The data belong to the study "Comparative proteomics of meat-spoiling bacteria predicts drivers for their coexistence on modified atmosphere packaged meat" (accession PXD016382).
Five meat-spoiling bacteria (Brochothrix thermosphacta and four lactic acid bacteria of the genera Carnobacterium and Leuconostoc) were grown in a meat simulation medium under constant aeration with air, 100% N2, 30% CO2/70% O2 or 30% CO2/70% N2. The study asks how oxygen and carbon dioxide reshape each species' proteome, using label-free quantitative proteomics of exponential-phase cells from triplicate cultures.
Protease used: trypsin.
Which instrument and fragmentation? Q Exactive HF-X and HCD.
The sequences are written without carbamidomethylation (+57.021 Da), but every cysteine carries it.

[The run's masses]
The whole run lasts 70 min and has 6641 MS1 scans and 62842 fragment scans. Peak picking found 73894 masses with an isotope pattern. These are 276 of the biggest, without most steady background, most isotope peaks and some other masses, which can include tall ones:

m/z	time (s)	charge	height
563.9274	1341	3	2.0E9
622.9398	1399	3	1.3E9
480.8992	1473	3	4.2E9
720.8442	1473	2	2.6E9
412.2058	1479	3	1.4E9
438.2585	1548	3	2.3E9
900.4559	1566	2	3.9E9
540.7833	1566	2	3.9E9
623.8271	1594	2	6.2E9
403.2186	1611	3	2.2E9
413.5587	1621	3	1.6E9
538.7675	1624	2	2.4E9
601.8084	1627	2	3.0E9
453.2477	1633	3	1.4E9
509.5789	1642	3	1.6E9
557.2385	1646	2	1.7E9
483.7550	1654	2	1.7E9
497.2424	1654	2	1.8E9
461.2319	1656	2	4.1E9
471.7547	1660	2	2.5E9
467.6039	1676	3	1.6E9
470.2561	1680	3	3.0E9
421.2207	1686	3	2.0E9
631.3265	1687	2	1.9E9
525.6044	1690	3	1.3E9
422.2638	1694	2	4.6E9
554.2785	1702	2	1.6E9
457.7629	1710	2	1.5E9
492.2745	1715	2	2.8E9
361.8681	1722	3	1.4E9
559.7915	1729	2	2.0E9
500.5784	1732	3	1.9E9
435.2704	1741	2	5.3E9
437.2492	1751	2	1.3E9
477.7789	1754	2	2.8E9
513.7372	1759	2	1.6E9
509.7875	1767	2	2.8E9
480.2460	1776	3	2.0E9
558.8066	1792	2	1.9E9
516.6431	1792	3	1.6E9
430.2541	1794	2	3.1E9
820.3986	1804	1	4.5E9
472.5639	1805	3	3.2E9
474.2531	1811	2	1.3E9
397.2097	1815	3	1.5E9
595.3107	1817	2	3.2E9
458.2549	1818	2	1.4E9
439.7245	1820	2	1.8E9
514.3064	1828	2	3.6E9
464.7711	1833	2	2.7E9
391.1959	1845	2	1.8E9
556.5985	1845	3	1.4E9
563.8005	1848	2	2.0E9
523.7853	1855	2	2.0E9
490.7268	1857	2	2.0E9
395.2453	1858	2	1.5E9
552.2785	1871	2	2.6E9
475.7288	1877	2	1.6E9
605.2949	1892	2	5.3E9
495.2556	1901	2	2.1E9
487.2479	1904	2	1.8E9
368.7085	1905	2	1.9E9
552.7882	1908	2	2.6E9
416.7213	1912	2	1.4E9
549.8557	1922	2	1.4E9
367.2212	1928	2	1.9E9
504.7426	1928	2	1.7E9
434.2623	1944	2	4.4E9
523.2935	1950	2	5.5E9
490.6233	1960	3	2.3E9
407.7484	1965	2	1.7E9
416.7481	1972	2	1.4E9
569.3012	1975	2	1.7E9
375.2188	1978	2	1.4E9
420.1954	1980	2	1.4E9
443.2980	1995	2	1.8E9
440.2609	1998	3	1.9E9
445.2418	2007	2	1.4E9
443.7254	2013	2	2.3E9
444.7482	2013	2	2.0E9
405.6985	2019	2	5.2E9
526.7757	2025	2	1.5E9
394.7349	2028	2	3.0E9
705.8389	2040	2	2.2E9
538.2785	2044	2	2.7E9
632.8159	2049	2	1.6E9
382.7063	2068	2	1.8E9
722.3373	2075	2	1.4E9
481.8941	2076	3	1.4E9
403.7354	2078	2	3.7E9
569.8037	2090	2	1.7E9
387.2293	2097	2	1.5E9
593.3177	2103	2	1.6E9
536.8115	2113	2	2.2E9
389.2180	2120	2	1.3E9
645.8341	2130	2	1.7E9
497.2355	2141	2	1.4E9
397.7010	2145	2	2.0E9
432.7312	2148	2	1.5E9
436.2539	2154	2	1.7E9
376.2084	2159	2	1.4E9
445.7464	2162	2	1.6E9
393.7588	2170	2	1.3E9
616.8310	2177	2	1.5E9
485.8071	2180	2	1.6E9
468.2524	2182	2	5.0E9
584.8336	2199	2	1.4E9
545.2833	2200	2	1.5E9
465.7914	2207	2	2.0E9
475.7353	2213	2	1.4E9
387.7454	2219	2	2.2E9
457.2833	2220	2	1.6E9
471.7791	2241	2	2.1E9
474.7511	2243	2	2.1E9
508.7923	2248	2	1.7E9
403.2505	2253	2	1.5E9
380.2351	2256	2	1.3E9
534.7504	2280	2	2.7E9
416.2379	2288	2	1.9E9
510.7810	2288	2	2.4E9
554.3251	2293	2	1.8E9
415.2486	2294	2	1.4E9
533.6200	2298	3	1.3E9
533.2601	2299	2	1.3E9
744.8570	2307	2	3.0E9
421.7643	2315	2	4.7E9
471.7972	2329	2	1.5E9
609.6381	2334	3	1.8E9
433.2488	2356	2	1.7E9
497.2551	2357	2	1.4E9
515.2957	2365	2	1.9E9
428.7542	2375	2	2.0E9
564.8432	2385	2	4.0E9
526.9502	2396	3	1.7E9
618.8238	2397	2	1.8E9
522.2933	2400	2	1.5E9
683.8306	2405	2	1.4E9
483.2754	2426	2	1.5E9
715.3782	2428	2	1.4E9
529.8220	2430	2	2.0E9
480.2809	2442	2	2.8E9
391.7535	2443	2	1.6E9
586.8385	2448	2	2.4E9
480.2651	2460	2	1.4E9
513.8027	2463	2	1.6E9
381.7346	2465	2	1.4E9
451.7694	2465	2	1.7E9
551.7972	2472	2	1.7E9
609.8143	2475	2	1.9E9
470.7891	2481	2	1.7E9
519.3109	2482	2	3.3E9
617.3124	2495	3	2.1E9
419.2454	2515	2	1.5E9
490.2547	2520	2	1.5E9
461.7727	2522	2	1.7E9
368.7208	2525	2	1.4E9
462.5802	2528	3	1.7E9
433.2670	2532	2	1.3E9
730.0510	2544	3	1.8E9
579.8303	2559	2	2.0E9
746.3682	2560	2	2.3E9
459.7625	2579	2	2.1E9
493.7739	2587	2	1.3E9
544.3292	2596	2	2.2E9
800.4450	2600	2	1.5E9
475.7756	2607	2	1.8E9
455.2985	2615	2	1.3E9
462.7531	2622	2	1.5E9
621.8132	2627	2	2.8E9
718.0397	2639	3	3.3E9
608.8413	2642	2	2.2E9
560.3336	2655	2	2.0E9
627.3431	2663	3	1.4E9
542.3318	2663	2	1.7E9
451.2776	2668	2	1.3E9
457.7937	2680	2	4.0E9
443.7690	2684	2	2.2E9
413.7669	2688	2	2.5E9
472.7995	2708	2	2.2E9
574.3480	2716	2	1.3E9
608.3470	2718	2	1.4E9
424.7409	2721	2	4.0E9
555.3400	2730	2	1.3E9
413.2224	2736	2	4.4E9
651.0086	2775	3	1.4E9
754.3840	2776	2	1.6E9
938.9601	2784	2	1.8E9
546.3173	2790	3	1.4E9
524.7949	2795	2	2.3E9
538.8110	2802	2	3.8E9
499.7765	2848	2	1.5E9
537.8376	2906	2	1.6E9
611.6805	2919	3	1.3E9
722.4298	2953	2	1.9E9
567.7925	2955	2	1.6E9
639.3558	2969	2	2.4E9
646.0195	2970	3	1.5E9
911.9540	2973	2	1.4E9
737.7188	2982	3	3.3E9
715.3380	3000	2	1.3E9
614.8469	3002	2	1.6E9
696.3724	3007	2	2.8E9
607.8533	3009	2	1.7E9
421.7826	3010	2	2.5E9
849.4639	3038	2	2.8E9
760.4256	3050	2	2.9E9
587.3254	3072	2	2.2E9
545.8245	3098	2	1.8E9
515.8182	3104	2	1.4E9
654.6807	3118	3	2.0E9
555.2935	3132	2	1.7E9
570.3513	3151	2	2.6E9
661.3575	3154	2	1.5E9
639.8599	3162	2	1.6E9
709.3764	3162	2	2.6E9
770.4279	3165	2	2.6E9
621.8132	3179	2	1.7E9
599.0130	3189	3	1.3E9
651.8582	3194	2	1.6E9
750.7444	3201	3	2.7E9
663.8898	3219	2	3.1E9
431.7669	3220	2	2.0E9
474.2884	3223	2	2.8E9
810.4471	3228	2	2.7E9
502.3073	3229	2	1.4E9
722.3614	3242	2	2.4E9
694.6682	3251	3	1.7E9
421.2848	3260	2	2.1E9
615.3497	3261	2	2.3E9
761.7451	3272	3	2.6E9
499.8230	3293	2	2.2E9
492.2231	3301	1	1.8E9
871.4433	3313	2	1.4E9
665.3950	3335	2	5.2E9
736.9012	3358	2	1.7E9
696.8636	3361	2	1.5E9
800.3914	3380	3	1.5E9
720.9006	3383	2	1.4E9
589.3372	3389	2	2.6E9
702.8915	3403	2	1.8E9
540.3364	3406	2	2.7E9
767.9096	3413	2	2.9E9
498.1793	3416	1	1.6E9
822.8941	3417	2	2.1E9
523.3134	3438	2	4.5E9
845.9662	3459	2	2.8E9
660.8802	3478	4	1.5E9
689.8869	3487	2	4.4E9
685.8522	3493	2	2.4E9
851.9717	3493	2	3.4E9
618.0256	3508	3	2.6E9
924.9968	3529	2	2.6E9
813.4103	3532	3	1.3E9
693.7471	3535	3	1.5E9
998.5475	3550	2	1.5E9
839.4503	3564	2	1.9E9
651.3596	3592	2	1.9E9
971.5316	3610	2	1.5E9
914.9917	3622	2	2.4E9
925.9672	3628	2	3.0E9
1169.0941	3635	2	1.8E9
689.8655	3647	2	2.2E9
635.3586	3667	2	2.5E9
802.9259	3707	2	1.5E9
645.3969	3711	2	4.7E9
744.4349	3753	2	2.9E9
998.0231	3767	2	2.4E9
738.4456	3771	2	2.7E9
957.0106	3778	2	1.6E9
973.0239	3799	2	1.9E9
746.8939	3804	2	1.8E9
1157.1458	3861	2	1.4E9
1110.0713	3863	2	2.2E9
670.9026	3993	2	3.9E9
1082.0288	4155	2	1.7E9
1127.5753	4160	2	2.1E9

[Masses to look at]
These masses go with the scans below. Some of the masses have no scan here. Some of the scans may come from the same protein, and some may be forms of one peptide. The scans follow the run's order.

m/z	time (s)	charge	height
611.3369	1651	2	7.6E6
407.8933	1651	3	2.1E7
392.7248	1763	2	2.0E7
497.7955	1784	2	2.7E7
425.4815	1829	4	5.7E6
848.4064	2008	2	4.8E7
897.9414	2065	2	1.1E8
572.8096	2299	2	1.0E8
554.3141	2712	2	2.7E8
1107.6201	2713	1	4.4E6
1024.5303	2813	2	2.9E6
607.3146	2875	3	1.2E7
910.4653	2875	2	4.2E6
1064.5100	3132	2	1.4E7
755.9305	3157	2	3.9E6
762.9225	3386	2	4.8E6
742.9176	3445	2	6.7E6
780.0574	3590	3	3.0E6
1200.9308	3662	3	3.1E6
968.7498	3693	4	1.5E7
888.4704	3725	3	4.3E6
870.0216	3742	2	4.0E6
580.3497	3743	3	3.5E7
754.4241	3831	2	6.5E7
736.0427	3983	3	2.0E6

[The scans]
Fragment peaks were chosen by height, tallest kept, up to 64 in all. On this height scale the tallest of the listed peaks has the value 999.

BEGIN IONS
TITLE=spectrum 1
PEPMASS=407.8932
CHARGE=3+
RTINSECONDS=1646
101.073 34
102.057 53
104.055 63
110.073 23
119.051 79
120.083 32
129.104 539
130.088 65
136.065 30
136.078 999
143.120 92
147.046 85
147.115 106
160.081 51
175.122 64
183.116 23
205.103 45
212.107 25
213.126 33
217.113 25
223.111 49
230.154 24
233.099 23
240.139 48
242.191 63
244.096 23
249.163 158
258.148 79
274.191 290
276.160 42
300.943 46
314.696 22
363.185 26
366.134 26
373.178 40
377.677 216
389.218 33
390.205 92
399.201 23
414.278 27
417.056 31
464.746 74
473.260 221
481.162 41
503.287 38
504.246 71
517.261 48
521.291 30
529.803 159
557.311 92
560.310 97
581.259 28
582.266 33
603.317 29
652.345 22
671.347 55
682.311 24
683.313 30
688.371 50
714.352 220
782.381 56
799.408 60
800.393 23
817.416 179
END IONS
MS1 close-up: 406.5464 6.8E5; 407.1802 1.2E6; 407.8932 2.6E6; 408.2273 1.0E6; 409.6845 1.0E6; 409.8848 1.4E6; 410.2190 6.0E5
Shortlist:
* YLKEQGLNEK | 99%
From: Chaperone protein ClpB (clpB, A0AAW9JUB3)
Interpreted peaks:
147.115 → y(1)
276.160 → y(2)
390.205 → y(3)
503.287 → y(4)
560.310 → y(5)
688.371 → y(6)
817.416 → y(7)
473.260 → y(8)^2
529.803 → y(9)^2
129.104 → y(1)-H2O
130.088 → y(1)-NH3
258.148 → y(2)-H2O
373.178 → y(3)-NH3
671.347 → y(6)-NH3
799.408 → y(7)-H2O
800.393 → y(7)-NH3
521.291 → y(9)-NH3^2
249.163 → a(2)
242.191 → int(LK)
244.096 → int(NE)
101.073 → imm. Q
102.057 → imm. E
136.078 → imm. Y

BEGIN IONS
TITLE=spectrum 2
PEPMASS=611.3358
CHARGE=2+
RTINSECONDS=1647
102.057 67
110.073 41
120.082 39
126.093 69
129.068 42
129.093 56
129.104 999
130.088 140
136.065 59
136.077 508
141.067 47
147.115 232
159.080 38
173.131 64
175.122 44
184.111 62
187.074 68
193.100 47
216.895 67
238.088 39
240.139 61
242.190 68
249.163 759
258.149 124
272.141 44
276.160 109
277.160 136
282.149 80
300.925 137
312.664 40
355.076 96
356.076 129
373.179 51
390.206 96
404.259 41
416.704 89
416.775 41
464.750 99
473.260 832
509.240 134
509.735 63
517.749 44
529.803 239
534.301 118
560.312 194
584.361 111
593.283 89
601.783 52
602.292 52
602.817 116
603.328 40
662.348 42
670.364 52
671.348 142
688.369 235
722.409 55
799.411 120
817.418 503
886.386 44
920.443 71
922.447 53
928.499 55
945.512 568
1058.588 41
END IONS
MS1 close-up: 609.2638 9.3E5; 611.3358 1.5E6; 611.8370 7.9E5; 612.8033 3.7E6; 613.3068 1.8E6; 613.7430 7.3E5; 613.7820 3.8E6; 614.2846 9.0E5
The same neutral mass as scan 1, in a different charge state and at about the same time. Recurring here: that scan's y(1), y(2), y(3), y(5), y(6), y(7), y(8)^2 and y(9)^2.
Shortlist:
* YLKEQGLNEK | 99%
From: Chaperone protein ClpB (clpB, A0AAW9JUB3)
Interpreted peaks:
147.115 → y(1)
276.160 → y(2)
390.206 → y(3)
560.312 → y(5)
688.369 → y(6)
817.418 → y(7)
945.512 → y(8)
473.260 → y(8)^2
1058.588 → y(9)
529.803 → y(9)^2
277.160 → b(2)
534.301 → b(4)
129.104 → y(1)-H2O
130.088 → y(1)-NH3
258.149 → y(2)-H2O
373.179 → y(3)-NH3
272.141 → y(5)-NH3^2
670.364 → y(6)-H2O
671.348 → y(6)-NH3
799.411 → y(7)-H2O
928.499 → b(8)-H2O
464.750 → b(8)-H2O^2
249.163 → a(2)
602.817 → parent-NH3^2
242.190 → int(LK)
102.057 → imm. E
136.077 → imm. Y

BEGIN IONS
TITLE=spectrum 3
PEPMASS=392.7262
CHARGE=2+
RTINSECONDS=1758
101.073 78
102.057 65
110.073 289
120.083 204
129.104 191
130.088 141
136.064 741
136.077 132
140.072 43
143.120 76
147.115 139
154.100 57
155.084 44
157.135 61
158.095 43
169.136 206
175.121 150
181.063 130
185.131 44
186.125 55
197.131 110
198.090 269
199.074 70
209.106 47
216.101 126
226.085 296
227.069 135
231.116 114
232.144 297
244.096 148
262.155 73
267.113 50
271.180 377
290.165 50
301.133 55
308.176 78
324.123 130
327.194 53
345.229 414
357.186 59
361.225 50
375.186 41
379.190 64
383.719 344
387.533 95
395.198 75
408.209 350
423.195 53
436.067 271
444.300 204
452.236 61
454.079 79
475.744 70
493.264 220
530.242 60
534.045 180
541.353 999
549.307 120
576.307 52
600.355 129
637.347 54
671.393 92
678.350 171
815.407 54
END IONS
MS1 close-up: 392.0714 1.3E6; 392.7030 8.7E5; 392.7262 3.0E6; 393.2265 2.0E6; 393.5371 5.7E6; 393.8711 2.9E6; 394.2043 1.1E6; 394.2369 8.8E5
Shortlist:
* QDPVIGR | 99%
From: Chaperone protein ClpB (clpB, A0AAW9JUB3)
Interpreted peaks:
175.121 → y(1)
232.144 → y(2)
345.229 → y(3)
444.300 → y(4)
541.353 → y(5)
271.180 → y(5)^2
244.096 → b(2)
158.095 → y(1)-NH3
226.085 → b(2)-H2O
227.069 → b(2)-NH3
324.123 → b(3)-NH3
423.195 → b(4)-NH3
101.073 → a(1)
216.101 → a(2)
383.719 → parent-H2O^2

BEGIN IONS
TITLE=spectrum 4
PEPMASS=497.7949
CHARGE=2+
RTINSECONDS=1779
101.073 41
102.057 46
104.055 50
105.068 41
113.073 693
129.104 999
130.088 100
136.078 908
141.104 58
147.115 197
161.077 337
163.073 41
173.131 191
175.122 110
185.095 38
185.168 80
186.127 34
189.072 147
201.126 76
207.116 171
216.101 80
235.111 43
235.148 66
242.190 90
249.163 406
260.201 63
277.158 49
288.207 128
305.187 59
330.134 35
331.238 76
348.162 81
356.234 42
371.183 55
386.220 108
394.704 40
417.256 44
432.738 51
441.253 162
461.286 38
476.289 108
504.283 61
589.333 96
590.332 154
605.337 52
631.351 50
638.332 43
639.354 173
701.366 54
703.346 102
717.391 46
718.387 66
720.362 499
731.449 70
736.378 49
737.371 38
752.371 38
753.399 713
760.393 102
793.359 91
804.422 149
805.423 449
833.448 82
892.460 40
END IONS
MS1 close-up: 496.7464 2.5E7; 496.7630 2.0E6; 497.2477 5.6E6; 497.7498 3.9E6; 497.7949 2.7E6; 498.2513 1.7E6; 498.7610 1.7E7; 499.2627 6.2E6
Shortlist:
* LKNYSLTR | 98%
From: Chaperone protein ClpB (clpB, A0AAW9JUB3)
Interpreted peaks:
175.122 → y(1)
476.289 → y(4)
639.354 → y(5)
753.399 → y(6)
441.253 → y(7)^2
242.190 → b(2)
356.234 → b(3)
736.378 → y(6)-NH3
432.738 → y(7)-NH3^2
136.078 → imm. Y

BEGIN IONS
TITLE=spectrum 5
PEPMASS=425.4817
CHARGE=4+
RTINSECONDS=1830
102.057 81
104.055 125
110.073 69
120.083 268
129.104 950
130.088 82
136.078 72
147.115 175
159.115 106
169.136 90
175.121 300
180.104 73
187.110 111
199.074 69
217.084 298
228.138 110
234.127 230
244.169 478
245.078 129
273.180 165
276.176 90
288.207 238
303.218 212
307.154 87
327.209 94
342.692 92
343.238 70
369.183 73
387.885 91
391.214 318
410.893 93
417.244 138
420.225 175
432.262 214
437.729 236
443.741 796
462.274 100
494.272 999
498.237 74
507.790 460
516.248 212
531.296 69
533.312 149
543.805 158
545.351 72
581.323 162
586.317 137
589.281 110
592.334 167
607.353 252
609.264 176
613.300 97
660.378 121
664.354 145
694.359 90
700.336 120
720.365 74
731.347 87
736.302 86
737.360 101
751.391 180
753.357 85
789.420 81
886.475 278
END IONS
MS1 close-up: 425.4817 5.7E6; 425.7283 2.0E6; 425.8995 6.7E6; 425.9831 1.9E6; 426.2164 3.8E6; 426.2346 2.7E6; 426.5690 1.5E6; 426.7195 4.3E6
Shortlist:
* SGKQDPVIGRDEEIR | 99%
From: Chaperone protein ClpB (clpB, A0AAW9JUB3)
Interpreted peaks:
175.121 → y(1)
288.207 → y(2)
437.729 → y(7)^2
494.272 → y(8)^2
543.805 → y(9)^2
592.334 → y(10)^2
516.248 → b(5)
613.300 → b(6)
307.154 → b(6)^2
498.237 → b(5)-H2O
694.359 → b(7)-H2O
102.057 → imm. E
Looks chimeric with: NFKPEDIEKR (3+), giving y(2) 303.218, y(3) 432.262, y(4) 545.351, y(5) 660.378, b(6) 731.347, y(6) 789.420, y(7) 886.475

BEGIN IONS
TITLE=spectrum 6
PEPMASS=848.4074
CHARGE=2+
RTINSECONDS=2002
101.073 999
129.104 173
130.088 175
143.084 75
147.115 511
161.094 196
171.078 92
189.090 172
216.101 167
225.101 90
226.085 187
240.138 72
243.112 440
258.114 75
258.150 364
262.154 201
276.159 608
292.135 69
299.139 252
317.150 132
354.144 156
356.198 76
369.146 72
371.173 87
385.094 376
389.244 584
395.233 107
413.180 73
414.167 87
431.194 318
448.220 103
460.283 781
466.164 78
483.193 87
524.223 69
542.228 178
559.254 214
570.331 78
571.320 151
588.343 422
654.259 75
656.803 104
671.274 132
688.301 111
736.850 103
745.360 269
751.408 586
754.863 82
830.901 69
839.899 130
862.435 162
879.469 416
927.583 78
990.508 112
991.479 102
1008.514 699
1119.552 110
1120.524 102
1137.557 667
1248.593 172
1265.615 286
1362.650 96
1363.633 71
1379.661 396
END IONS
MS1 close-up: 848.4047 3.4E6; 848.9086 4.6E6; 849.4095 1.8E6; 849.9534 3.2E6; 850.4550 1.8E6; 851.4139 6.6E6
Shortlist:
* TSQNQEEQYQALEK | 99%
From: Chaperone protein ClpB (clpB, A0AAW9JUB3)
Interpreted peaks:
147.115 → y(1)
276.159 → y(2)
389.244 → y(3)
460.283 → y(4)
588.343 → y(5)
751.408 → y(6)
879.469 → y(7)
1008.514 → y(8)
1137.557 → y(9)
1265.615 → y(10)
1379.661 → y(11)
189.090 → b(2)
317.150 → b(3)
431.194 → b(4)
559.254 → b(5)
688.301 → b(6)
129.104 → y(1)-H2O
130.088 → y(1)-NH3
258.150 → y(2)-H2O
570.331 → y(5)-H2O
571.320 → y(5)-NH3
862.435 → y(7)-NH3
990.508 → y(8)-H2O
991.479 → y(8)-NH3
1119.552 → y(9)-H2O
1120.524 → y(9)-NH3
1248.593 → y(10)-NH3
745.360 → y(12)-H2O^2
171.078 → b(2)-H2O
299.139 → b(3)-H2O
413.180 → b(4)-H2O
414.167 → b(4)-NH3
542.228 → b(5)-NH3
671.274 → b(6)-NH3
161.094 → a(2)
839.899 → parent-NH3^2
216.101 → int(SQ)
243.112 → int(QN)
258.114 → int(QE)
292.135 → int(QY)
371.173 → int(QNQ)
101.073 → imm. Q

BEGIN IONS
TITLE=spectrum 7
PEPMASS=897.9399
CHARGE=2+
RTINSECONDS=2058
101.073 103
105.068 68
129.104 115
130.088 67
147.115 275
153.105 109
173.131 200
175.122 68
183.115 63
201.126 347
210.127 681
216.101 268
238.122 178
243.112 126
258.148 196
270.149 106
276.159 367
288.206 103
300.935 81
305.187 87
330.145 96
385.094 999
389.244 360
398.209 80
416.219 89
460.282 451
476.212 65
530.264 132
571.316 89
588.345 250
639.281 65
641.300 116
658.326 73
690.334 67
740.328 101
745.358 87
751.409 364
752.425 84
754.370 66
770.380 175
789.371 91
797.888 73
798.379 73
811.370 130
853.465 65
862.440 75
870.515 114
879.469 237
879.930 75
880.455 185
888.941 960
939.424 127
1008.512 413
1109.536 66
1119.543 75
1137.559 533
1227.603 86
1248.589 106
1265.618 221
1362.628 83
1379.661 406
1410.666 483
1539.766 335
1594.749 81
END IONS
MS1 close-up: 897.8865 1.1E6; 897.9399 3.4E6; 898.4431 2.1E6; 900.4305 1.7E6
Relative to scan 6, this peptide measures about 99.06 Da heavier. The peaks in common include that scan's y(4), y(5), y(6), y(7), y(8), y(9), y(10) and y(11). Moved by the same mass: scan 6's b(3) to 416.219 (b(4) here), b(4) to 530.264 (b(5) here), b(5) to 658.326 (b(6) here).
Shortlist:
* VTSQNQEEQYQALEK | 99%
From: Chaperone protein ClpB (clpB, A0AAW9JUB3)
Interpreted peaks:
147.115 → y(1)
276.159 → y(2)
389.244 → y(3)
460.282 → y(4)
588.345 → y(5)
751.409 → y(6)
879.469 → y(7)
1008.512 → y(8)
1137.559 → y(9)
1265.618 → y(10)
1379.661 → y(11)
690.334 → y(11)^2
754.370 → y(12)^2
1594.749 → y(13)
797.888 → y(13)^2
201.126 → b(2)
416.219 → b(4)
530.264 → b(5)
658.326 → b(6)
129.104 → y(1)-H2O
130.088 → y(1)-NH3
258.148 → y(2)-H2O
571.316 → y(5)-NH3
862.440 → y(7)-NH3
1119.543 → y(9)-H2O
1248.589 → y(10)-NH3
1362.628 → y(11)-NH3
745.358 → y(12)-H2O^2
789.371 → y(13)-NH3^2
183.115 → b(2)-H2O
270.149 → b(3)-H2O
398.209 → b(4)-H2O
641.300 → b(6)-NH3
173.131 → a(2)
888.941 → parent-H2O^2
216.101 → int(SQ)
243.112 → int(QN)
330.145 → int(SQN)
101.073 → imm. Q

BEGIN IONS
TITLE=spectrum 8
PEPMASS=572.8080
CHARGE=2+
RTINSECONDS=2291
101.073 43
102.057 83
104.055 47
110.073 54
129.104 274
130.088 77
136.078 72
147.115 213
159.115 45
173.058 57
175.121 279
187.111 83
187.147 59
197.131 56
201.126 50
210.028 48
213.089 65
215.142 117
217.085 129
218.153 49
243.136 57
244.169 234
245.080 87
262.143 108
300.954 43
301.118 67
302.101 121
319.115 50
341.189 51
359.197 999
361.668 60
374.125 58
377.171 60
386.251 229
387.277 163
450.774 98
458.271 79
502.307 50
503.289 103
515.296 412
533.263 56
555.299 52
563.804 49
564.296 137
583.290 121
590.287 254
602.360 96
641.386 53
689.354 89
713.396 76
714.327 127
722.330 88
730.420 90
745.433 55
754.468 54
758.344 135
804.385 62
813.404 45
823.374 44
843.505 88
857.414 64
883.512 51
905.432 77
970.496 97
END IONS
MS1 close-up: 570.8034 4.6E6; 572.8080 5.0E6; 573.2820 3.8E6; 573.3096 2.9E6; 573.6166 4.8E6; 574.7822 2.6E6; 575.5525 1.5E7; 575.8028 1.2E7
Shortlist:
* DEEIRDVIR | 99%
From: Chaperone protein ClpB (clpB, A0AAW9JUB3)
Interpreted peaks:
175.121 → y(1)
387.277 → y(3)
502.307 → y(4)
386.251 → y(6)^2
450.774 → y(7)^2
515.296 → y(8)^2
245.080 → b(2)
374.125 → b(3)
758.344 → b(6)
857.414 → b(7)
970.496 → b(8)
641.386 → y(5)-NH3
754.468 → y(6)-NH3
883.512 → y(7)-NH3
217.085 → a(2)
563.804 → parent-H2O^2
564.296 → parent-NH3^2
102.057 → imm. E

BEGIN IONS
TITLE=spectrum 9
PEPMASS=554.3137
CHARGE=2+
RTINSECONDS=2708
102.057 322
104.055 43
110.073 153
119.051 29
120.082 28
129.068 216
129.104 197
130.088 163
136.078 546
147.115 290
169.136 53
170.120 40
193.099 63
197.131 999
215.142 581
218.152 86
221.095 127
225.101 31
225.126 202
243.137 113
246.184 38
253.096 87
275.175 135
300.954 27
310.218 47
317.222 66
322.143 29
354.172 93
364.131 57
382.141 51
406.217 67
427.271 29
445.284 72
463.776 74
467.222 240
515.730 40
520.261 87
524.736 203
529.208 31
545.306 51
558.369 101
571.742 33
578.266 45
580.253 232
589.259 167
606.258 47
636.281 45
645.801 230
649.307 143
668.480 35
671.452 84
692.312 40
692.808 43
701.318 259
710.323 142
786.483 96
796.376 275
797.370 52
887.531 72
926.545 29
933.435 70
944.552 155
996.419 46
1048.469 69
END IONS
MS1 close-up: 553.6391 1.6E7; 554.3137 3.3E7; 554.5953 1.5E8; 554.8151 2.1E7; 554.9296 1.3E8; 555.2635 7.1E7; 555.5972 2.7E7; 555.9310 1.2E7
Shortlist:
* YGTDLIQAVK | 99%
From: Chaperone protein ClpB (clpB, A0AAW9JUB3)
Interpreted peaks:
147.115 → y(1)
246.184 → y(2)
317.222 → y(3)
445.284 → y(4)
558.369 → y(5)
671.452 → y(6)
786.483 → y(7)
887.531 → y(8)
944.552 → y(9)
221.095 → b(2)
322.143 → b(3)
129.104 → y(1)-H2O
130.088 → y(1)-NH3
427.271 → y(4)-H2O
926.545 → y(9)-H2O
463.776 → y(9)-H2O^2
193.099 → a(2)
545.306 → parent-H2O^2
136.078 → imm. Y
Looks chimeric with: EIELEDHFENMGAK (3+), giving y(2) 218.152, b(2) 243.137, y(3) 275.175, y(4) 406.217, y(5) 520.261, y(6) 649.307, y(7) 796.376, y(8) 933.435, y(9) 1048.469

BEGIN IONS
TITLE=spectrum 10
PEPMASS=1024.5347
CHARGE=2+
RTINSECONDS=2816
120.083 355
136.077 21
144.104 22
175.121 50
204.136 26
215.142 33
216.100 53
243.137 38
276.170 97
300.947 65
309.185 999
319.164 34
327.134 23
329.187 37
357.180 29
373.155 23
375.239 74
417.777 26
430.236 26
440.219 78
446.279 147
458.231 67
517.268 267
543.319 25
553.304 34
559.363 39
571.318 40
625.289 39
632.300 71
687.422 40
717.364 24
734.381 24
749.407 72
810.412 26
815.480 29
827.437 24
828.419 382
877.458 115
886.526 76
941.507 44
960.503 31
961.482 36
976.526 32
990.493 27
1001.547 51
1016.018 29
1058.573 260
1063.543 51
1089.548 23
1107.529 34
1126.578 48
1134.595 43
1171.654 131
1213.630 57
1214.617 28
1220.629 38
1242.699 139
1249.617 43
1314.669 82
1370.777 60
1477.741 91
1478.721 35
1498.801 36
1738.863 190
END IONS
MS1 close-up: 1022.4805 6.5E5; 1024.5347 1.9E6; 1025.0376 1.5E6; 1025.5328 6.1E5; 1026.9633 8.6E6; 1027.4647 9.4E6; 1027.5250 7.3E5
Shortlist:
* LTSTM[+15.9949]QQALGDAQQIAVTR | 90%
From: Chaperone protein ClpB (clpB, A0AAW9JUB3)
Interpreted peaks:
175.121 → y(1)
276.170 → y(2)
375.239 → y(3)
446.279 → y(4)
559.363 → y(5)
687.422 → y(6)
815.480 → y(7)
886.526 → y(8)
1001.547 → y(9)
1058.573 → y(10)
1171.654 → y(11)
1242.699 → y(12)
1498.801 → y(14)
215.142 → b(2)
990.493 → b(9)
1016.018 → parent-NH3^2
357.180 → int(ALGD)

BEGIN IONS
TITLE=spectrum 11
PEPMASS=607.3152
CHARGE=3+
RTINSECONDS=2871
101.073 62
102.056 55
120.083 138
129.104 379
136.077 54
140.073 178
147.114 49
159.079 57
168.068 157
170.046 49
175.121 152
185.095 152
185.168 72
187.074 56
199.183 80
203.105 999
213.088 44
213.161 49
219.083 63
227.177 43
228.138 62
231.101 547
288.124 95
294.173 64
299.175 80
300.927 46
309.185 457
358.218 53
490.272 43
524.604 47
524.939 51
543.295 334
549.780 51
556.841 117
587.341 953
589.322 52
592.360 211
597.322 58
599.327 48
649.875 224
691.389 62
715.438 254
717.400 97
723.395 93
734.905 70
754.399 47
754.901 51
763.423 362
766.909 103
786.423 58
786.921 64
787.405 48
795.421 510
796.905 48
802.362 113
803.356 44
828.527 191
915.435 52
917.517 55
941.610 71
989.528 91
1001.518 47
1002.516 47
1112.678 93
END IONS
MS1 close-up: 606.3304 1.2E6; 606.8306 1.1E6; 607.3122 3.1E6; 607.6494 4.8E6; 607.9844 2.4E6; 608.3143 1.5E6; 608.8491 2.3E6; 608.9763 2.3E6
Shortlist:
* TEGSM[+15.9949]DAGNLLKPMLAR | 99%
From: Chaperone protein ClpB (clpB, A0AAW9JUB3)
Interpreted peaks:
175.121 → y(1)
587.341 → y(5)
294.173 → y(5)^2
715.438 → y(6)
828.527 → y(7)
941.610 → y(8)
1112.678 → y(10)
556.841 → y(10)^2
592.360 → y(11)^2
649.875 → y(12)^2
723.395 → y(13)^2
766.909 → y(14)^2
795.421 → y(15)^2
231.101 → b(2)
288.124 → b(3)
763.423 → y(15)-CH4SO^2
786.423 → y(15)-H2O^2
213.088 → b(2)-H2O
203.105 → a(2)
159.079 → int(EG-CO)
187.074 → int(EG)
199.183 → int(LL-CO)
227.177 → int(LL)
228.138 → int(NL)
102.056 → imm. E
786.921 → y(15)-H2O^2 13C

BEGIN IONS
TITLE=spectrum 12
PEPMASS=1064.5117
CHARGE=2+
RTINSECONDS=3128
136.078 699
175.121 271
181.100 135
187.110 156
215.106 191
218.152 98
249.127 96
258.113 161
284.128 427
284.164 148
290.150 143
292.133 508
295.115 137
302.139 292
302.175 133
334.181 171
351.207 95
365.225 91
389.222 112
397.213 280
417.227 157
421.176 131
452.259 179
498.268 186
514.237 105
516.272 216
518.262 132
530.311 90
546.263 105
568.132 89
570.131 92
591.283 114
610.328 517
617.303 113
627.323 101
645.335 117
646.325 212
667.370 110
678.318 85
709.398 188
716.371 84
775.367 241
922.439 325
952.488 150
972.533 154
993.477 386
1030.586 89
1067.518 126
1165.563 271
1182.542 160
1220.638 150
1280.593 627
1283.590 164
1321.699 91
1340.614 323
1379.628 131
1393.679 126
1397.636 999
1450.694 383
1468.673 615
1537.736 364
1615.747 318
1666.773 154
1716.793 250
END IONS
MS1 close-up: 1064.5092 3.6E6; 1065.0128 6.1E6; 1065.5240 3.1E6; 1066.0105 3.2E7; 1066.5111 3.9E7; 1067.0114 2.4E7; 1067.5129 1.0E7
Shortlist:
* GLYQESGIDTAAFEQEVDR | 99%
From: Chaperone protein ClpB (clpB, A0AAW9JUB3)
Interpreted peaks:
175.121 → y(1)
290.150 → y(2)
389.222 → y(3)
518.262 → y(4)
646.325 → y(5)
775.367 → y(6)
922.439 → y(7)
993.477 → y(8)
1165.563 → y(10)
1280.593 → y(11)
1393.679 → y(12)
1450.694 → y(13)
1537.736 → y(14)
1666.773 → y(15)
334.181 → b(3)
591.283 → b(5)
678.318 → b(6)
421.176 → int(YQE)
136.078 → imm. Y

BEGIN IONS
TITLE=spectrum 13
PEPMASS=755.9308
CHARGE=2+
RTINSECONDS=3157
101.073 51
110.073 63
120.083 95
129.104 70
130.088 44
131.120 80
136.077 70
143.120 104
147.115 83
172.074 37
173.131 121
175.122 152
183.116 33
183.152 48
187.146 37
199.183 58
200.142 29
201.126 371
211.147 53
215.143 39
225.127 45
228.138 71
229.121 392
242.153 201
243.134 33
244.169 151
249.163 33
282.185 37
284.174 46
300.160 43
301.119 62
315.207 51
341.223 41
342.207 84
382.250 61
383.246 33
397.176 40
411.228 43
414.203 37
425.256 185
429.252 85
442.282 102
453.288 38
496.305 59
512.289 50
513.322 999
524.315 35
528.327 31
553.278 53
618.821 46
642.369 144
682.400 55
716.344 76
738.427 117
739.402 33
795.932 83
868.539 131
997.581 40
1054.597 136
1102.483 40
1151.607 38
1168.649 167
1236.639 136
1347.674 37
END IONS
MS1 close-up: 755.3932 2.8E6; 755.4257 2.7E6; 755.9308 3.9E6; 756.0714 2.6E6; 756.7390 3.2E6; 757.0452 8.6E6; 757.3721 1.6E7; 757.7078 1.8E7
Shortlist:
* DLINGEIINVNAPK at M+1 | 99%
From: Tyrosine-protein phosphatase (RAK27_08220, A0AAW9JYR6)
Interpreted peaks:
147.115 → y(1)
244.169 → y(2)
315.207 → y(3)
429.252 → y(4)
528.327 → y(5)
642.369 → y(6)
868.539 → y(8)
997.581 → y(9)
1054.597 → y(10)
1168.649 → y(11)
229.121 → b(2)
342.207 → b(3)
129.104 → y(1)-H2O
130.088 → y(1)-NH3
738.427 → y(7)-NH3
201.126 → a(2)
300.160 → int(GEI)
301.119 → int(NGE)
341.223 → int(LIN)
414.203 → int(INGE)

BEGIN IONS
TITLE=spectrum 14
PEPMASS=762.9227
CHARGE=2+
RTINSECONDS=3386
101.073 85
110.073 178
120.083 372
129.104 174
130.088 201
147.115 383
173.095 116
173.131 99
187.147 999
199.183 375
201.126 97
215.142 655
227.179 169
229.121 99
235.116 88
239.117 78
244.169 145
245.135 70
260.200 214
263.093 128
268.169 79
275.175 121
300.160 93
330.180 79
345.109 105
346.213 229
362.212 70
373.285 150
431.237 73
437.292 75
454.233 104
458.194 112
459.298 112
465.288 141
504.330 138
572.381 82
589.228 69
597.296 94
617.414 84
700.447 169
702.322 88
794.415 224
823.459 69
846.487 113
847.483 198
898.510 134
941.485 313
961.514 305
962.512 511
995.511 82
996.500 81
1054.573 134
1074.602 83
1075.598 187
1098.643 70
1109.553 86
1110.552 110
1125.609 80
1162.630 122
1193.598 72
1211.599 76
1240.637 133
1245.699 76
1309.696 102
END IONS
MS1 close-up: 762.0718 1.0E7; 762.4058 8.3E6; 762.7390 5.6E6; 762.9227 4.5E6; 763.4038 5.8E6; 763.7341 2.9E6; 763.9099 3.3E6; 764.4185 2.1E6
Shortlist:
* TIFSLDM[+15.9949]GALIAGAK at M+1 | 99%
From: Chaperone protein ClpB (clpB, A0AAW9JUB3)
Interpreted peaks:
147.115 → y(1)
275.175 → y(3)
346.213 → y(4)
459.298 → y(5)
572.381 → y(6)
700.447 → y(8)
847.483 → y(9)
962.512 → y(10)
1075.598 → y(11)
1162.630 → y(12)
1309.696 → y(13)
215.142 → b(2)
362.212 → b(3)
129.104 → y(1)-H2O
130.088 → y(1)-NH3
201.126 → y(2)-NH3
898.510 → y(10)-CH4SO
1245.699 → y(13)-CH4SO
431.237 → b(4)-H2O
187.147 → a(2)
199.183 → int(LI-CO)
227.179 → int(LI)
229.121 → int(LD)
120.083 → imm. F

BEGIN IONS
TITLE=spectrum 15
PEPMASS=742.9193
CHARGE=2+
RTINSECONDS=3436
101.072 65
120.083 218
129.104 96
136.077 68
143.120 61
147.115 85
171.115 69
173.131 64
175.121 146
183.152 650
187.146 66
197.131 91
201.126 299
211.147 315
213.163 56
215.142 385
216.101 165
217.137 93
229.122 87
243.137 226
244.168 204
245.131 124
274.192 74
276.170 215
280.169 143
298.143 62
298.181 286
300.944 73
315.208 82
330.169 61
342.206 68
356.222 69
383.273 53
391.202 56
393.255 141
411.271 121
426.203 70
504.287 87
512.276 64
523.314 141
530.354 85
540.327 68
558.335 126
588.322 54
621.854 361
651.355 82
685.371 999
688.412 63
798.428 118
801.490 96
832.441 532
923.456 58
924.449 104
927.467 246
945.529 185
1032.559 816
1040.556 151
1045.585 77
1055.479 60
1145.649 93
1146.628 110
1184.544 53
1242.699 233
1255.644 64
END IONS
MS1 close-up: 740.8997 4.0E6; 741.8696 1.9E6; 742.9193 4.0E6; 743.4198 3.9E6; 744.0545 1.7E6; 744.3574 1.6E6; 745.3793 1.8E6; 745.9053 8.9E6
Shortlist:
* EIPISLFPGQEVR | 99%
From: Tyrosine-protein phosphatase (RAK27_08220, A0AAW9JYR6)
Interpreted peaks:
175.121 → y(1)
274.192 → y(2)
588.322 → y(5)
685.371 → y(6)
832.441 → y(7)
945.529 → y(8)
1032.559 → y(9)
1145.649 → y(10)
1242.699 → y(11)
621.854 → y(11)^2
243.137 → b(2)
215.142 → a(2)
173.131 → int(IS-CO)
183.152 → int(IP-CO)
201.126 → int(IS)
211.147 → int(IP)
217.137 → int(FP-CO)
229.122 → int(EV)
245.131 → int(FP)
280.169 → int(PIS-H2O)
298.181 → int(PIS)
558.335 → int(PISLF)
101.072 → imm. Q
120.083 → imm. F

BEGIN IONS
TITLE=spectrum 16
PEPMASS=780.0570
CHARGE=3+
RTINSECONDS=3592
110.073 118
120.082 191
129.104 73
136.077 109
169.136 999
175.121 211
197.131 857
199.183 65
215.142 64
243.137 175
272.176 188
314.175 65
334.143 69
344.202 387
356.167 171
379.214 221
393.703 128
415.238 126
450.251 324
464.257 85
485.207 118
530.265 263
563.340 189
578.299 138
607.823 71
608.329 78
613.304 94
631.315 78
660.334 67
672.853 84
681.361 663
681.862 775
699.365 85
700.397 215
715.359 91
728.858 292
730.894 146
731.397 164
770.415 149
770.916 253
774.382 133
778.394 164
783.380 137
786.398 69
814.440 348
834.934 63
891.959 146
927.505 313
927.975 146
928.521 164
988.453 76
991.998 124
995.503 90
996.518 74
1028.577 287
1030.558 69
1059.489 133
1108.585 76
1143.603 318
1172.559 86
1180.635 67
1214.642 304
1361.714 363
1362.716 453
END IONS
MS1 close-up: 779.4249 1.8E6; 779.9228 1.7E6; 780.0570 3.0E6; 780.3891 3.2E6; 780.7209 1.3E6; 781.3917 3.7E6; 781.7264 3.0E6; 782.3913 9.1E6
Shortlist:
* [-17.0265]-QMLEANLVHFIASDAHNTTSR | 99%
From: Tyrosine-protein phosphatase (RAK27_08220, A0AAW9JYR6)
Interpreted peaks:
175.121 → y(1)
464.257 → y(4)
578.299 → y(5)
715.359 → y(6)
786.398 → y(7)
393.703 → y(7)^2
988.453 → y(9)
1059.489 → y(10)
660.334 → y(12)^2
728.858 → y(13)^2
778.394 → y(14)^2
834.934 → y(15)^2
891.959 → y(16)^2
991.998 → y(18)^2
699.365 → y(19)^3
356.167 → b(3)
485.207 → b(4)
783.380 → b(7)
774.382 → parent-NH3^3
314.175 → int(LEA)
110.073 → imm. H
120.082 → imm. F

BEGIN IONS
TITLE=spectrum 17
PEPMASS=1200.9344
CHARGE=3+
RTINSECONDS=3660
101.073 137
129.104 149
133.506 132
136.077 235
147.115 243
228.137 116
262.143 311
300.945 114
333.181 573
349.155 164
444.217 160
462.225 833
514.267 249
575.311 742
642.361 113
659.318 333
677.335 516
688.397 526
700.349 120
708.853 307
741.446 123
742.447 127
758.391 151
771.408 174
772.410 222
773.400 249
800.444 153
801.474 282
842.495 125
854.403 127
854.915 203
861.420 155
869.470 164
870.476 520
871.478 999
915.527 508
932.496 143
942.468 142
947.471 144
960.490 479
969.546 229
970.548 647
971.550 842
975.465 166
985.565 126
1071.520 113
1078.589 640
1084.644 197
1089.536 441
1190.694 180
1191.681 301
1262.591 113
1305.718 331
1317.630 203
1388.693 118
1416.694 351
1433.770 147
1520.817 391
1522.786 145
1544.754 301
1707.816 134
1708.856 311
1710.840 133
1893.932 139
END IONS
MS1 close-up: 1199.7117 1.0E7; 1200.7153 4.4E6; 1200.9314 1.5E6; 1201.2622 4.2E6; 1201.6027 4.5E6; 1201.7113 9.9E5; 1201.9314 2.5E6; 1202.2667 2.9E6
Shortlist:
* ELDRYPSVEGGNVQYGQGMSQNLYNLLLEADK | 99%
From: Chaperone protein ClpB (clpB, A0AAW9JUB3)
Interpreted peaks:
147.115 → y(1)
262.143 → y(2)
333.181 → y(3)
462.225 → y(4)
575.311 → y(5)
688.397 → y(6)
801.474 → y(7)
915.527 → y(8)
1078.589 → y(9)
1191.681 → y(10)
1305.718 → y(11)
1433.770 → y(12)
1520.817 → y(13)
514.267 → b(4)
677.335 → b(5)
861.420 → b(7)
960.490 → b(8)
1089.536 → b(9)
1317.630 → b(12)
659.318 → b(12)^2
1416.694 → b(13)
708.853 → b(13)^2
1544.754 → b(14)
1707.816 → b(15)
975.465 → b(18)^2
129.104 → y(1)-H2O
444.217 → y(4)-H2O
1071.520 → b(9)-H2O
932.496 → a(8)
1388.693 → a(13)
228.137 → int(VQ)
349.155 → int(QYG)
101.073 → imm. Q
136.077 → imm. Y

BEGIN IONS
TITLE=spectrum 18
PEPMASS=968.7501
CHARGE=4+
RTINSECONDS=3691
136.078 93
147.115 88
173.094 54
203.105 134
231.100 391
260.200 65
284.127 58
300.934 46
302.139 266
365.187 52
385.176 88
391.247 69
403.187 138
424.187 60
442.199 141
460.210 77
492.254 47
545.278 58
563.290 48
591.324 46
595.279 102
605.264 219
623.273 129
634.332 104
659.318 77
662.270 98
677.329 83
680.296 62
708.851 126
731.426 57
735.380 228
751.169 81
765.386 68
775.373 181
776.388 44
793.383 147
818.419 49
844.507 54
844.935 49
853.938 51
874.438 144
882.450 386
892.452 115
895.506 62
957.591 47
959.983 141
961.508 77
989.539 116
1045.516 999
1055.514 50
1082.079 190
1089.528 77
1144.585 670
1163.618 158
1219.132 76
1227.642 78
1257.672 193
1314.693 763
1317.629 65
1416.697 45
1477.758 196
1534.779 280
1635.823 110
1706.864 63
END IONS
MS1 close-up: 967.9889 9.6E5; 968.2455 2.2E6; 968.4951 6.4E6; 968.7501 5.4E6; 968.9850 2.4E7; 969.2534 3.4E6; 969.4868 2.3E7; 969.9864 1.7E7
Shortlist:
* ELDRYPSVEGGNVQYGQGMSQNLYNLLLEADKIR at M+2 | 90%
From: Chaperone protein ClpB (clpB, A0AAW9JUB3)
Interpreted peaks:
844.507 → y(7)
957.591 → y(8)
895.506 → y(15)^2
989.539 → y(17)^2
1082.079 → y(19)^2
1163.618 → y(20)^2
1227.642 → y(21)^2
677.329 → b(5)
1089.528 → b(9)
545.278 → b(9)^2
1317.629 → b(12)
659.318 → b(12)^2
1416.697 → b(13)
708.851 → b(13)^2
1219.132 → y(21)-NH3^2
136.078 → imm. Y

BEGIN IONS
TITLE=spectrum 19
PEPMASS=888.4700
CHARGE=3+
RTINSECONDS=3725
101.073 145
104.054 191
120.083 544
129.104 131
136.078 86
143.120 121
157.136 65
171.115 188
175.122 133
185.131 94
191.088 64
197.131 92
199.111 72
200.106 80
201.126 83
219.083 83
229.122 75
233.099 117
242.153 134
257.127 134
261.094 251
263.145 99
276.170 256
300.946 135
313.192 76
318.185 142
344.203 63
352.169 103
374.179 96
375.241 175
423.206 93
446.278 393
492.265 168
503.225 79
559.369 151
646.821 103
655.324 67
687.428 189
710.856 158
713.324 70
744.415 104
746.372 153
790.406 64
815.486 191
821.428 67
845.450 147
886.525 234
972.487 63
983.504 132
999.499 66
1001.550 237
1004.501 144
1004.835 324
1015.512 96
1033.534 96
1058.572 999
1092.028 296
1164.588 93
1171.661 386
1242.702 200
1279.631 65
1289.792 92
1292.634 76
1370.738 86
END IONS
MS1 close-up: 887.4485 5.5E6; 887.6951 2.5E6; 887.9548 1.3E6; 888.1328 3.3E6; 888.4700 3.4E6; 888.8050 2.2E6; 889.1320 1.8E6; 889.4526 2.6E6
Shortlist:
* MELEKLTSTMQQALGDAQQIAVTR at M+1 | 99%
From: Chaperone protein ClpB (clpB, A0AAW9JUB3)
Interpreted peaks:
175.122 → y(1)
276.170 → y(2)
375.241 → y(3)
446.278 → y(4)
559.369 → y(5)
687.428 → y(6)
815.486 → y(7)
886.525 → y(8)
1001.550 → y(9)
1058.572 → y(10)
1171.661 → y(11)
1242.702 → y(12)
1370.738 → y(13)
261.094 → b(2)
374.179 → b(3)
503.225 → b(4)
744.415 → b(6)
845.450 → b(7)
1033.534 → b(9)
1164.588 → b(10)
1292.634 → b(11)
646.821 → b(11)^2
710.856 → b(12)^2
746.372 → b(13)^2
492.265 → y(9)-H2O^2
1015.512 → b(9)-H2O
233.099 → a(2)
143.120 → int(LG-CO)
157.136 → int(AL-CO)
171.115 → int(LG)
185.131 → int(AL)
200.106 → int(QA)
201.126 → int(VT)
242.153 → int(QI)
257.127 → int(QQ)
313.192 → int(QAL)
101.073 → imm. Q
104.054 → imm. M

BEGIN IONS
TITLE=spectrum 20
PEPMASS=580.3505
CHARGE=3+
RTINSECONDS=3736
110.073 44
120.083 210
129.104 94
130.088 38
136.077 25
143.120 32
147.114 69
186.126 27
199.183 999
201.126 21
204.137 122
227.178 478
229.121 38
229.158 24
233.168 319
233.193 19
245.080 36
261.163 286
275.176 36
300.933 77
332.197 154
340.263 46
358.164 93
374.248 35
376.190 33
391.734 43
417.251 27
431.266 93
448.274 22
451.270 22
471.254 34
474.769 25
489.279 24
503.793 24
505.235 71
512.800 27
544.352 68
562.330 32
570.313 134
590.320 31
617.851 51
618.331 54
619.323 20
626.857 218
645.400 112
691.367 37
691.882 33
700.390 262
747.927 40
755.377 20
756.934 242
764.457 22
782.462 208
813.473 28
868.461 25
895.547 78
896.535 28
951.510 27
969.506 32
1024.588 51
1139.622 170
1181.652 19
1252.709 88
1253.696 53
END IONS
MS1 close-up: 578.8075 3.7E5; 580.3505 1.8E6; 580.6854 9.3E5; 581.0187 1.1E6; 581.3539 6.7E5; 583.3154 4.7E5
Shortlist:
* IILFIDEIHTIVGAGK | 99%
From: Chaperone protein ClpB (clpB, A0AAW9JUB3)
Interpreted peaks:
147.114 → y(1)
204.137 → y(2)
275.176 → y(3)
332.197 → y(4)
431.266 → y(5)
544.352 → y(6)
645.400 → y(7)
782.462 → y(8)
391.734 → y(8)^2
895.547 → y(9)
448.274 → y(9)^2
1024.588 → y(10)
512.800 → y(10)^2
1139.622 → y(11)
570.313 → y(11)^2
1252.709 → y(12)
626.857 → y(12)^2
700.390 → y(13)^2
756.934 → y(14)^2
813.473 → y(15)^2
227.178 → b(2)
340.263 → b(3)
129.104 → y(1)-H2O
130.088 → y(1)-NH3
186.126 → y(2)-H2O
764.457 → y(8)-H2O
503.793 → y(10)-H2O^2
617.851 → y(12)-H2O^2
691.882 → y(13)-NH3^2
747.927 → y(14)-H2O^2
199.183 → a(2)
201.126 → int(ID-CO)
229.121 → int(ID)
233.168 → int(LF-CO)
245.080 → int(DE)
261.163 → int(LF)
358.164 → int(IDE)
374.248 → int(ILF)
376.190 → int(FID)
451.270 → int(HTIV)
471.254 → int(IDEI)
489.279 → int(LFID)
505.235 → int(FIDE)
110.073 → imm. H
120.083 → imm. F

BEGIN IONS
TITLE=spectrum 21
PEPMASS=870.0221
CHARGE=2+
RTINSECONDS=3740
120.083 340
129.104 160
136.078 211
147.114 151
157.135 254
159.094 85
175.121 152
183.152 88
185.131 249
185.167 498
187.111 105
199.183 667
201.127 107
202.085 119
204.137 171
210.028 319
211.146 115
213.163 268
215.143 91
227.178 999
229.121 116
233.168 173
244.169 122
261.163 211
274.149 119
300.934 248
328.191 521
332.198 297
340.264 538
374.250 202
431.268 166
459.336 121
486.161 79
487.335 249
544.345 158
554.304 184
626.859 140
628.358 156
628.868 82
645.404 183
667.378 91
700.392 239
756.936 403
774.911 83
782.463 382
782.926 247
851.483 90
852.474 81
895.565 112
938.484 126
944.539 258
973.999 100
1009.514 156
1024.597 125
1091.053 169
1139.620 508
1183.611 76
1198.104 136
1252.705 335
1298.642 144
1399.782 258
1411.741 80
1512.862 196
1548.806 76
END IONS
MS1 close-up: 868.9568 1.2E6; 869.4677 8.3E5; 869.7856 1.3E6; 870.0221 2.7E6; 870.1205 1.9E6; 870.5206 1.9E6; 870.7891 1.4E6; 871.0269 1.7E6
Same neutral mass as scan 20, in a different charge state and at about the same time. Recurring here: that scan's y(7), y(8), y(10), y(11), y(12), y(12)^2, y(13)^2 and y(14)^2.
Shortlist:
* IILFIDEIHTIVGAGK | 99%
From: Chaperone protein ClpB (clpB, A0AAW9JUB3)
Interpreted peaks:
147.114 → y(1)
204.137 → y(2)
332.198 → y(4)
431.268 → y(5)
645.404 → y(7)
782.463 → y(8)
1024.597 → y(10)
1139.620 → y(11)
1252.705 → y(12)
626.859 → y(12)^2
1399.782 → y(13)
700.392 → y(13)^2
1512.862 → y(14)
756.936 → y(14)^2
227.178 → b(2)
340.264 → b(3)
487.335 → b(4)
129.104 → y(1)-H2O
187.111 → y(2)-NH3
199.183 → a(2)
459.336 → a(4)
185.167 → int(IV-CO)
201.127 → int(ID-CO)
213.163 → int(IV)
215.143 → int(TI)
229.121 → int(ID)
233.168 → int(LF-CO)
261.163 → int(LF)
374.250 → int(ILF)
120.083 → imm. F

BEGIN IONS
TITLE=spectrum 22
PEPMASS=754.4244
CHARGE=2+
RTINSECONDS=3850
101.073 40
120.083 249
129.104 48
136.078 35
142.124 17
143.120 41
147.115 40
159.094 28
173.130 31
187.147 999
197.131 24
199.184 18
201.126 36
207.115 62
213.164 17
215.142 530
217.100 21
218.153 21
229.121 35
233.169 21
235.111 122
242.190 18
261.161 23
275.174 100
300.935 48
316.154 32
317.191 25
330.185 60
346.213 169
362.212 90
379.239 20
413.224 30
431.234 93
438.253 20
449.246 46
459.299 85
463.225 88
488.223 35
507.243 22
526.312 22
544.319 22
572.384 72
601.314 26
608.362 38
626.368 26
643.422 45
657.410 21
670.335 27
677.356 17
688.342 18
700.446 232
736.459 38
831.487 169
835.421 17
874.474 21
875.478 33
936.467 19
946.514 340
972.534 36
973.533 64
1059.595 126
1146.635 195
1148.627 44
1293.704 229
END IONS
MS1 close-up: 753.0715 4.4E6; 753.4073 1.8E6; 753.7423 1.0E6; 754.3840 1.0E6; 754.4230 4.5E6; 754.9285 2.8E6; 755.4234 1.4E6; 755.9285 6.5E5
Shortlist:
* TIFSLDMGALIAGAK | 99%
From: Chaperone protein ClpB (clpB, A0AAW9JUB3)
Interpreted peaks:
147.115 → y(1)
218.153 → y(2)
275.174 → y(3)
346.213 → y(4)
459.299 → y(5)
572.384 → y(6)
643.422 → y(7)
700.446 → y(8)
831.487 → y(9)
946.514 → y(10)
1059.595 → y(11)
1146.635 → y(12)
1293.704 → y(13)
215.142 → b(2)
362.212 → b(3)
449.246 → b(4)
677.356 → b(6)
936.467 → b(9)
129.104 → y(1)-H2O
201.126 → y(2)-NH3
197.131 → b(2)-H2O
431.234 → b(4)-H2O
544.319 → b(5)-H2O
187.147 → a(2)
207.115 → int(FS-CO)
217.100 → int(FS-H2O)
229.121 → int(LD)
233.169 → int(IF-CO)
235.111 → int(FS)
261.161 → int(IF)
316.154 → int(SLD)
463.225 → int(FSLD)
120.083 → imm. F

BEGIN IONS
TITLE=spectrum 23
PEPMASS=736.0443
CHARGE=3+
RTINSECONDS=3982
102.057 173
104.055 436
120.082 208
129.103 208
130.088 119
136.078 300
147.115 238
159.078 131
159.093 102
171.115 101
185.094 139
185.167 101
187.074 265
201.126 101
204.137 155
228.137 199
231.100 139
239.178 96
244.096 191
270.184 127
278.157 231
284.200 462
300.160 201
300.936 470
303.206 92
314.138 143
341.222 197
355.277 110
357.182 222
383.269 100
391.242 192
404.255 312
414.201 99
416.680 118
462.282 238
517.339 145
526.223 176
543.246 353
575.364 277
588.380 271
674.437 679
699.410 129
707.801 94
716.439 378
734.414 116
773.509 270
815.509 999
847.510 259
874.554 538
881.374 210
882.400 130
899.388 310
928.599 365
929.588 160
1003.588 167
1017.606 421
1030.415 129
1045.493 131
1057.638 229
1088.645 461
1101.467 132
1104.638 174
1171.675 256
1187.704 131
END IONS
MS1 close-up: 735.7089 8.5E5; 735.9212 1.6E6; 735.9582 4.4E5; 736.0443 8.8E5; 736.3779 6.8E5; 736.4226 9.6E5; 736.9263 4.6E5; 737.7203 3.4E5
Shortlist:
* ESFKDEYMATETVVLALMK at M+1 | 99%
From: Chaperone protein ClpB (clpB, A0AAW9JUB3)
Interpreted peaks:
147.115 → y(1)
278.157 → y(2)
391.242 → y(3)
462.282 → y(4)
575.364 → y(5)
674.437 → y(6)
773.509 → y(7)
874.554 → y(8)
1003.588 → y(9)
1104.638 → y(10)
899.388 → b(7)
1030.415 → b(8)
1101.467 → b(9)
129.103 → y(1)-H2O
130.088 → y(1)-NH3
881.374 → b(7)-H2O
707.801 → b(12)-H2O^2
102.057 → a(1)
284.200 → int(VLA)
383.269 → int(VVLA)
104.055 → imm. M
120.082 → imm. F
136.078 → imm. Y

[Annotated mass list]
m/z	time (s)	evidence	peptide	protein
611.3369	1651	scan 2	YLKEQGLNEK	clpB
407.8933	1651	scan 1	YLKEQGLNEK	clpB
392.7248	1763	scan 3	QDPVIGR	clpB
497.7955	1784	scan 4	LKNYSLTR	clpB
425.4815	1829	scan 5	SGKQDPVIGRDEEIR	clpB
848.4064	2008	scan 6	TSQNQEEQYQALEK	clpB
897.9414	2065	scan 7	VTSQNQEEQYQALEK	clpB
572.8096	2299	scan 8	DEEIRDVIR	clpB
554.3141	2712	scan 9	YGTDLIQAVK	clpB
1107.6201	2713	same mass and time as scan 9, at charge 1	YGTDLIQAVK	clpB
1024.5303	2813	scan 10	LTSTM[+15.9949]QQALGDAQQIAVTR	clpB
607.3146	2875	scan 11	TEGSM[+15.9949]DAGNLLKPMLAR	clpB
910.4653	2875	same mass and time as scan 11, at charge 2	TEGSM[+15.9949]DAGNLLKPMLAR	clpB
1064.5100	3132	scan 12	GLYQESGIDTAAFEQEVDR	clpB
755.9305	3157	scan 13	DLINGEIINVNAPK at M+1	Tyrosine-protein phosphatase (A0AAW9JYR6)
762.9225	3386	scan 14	TIFSLDM[+15.9949]GALIAGAK at M+1	clpB
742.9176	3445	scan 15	EIPISLFPGQEVR	Tyrosine-protein phosphatase (A0AAW9JYR6)
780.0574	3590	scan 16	[-17.0265]-QMLEANLVHFIASDAHNTTSR	Tyrosine-protein phosphatase (A0AAW9JYR6)
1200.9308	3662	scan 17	ELDRYPSVEGGNVQYGQGMSQNLYNLLLEADK	clpB
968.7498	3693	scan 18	ELDRYPSVEGGNVQYGQGMSQNLYNLLLEADKIR at M+2	clpB
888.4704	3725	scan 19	MELEKLTSTMQQALGDAQQIAVTR at M+1	clpB
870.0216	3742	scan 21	IILFIDEIHTIVGAGK	clpB
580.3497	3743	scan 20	IILFIDEIHTIVGAGK	clpB
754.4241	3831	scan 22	TIFSLDMGALIAGAK	clpB
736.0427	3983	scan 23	ESFKDEYMATETVVLALMK at M+1	clpB

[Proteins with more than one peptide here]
- Scans 1, 2, 3, 4, 5, 6, 7, 8, 9, 10, 11, 12, 14, 17, 18, 19, 20, 21, 22 and 23: 17 peptides of Chaperone protein ClpB (clpB, A0AAW9JUB3). These scans cover residues 1-24, 47-136, 151-194, 238-252 and 275-307 of its 872 residues.
- Scans 13, 15 and 16: 3 peptides of Tyrosine-protein phosphatase (RAK27_08220, A0AAW9JYR6). These scans cover residues 70-82, 182-202 and 231-244 of its 255 residues.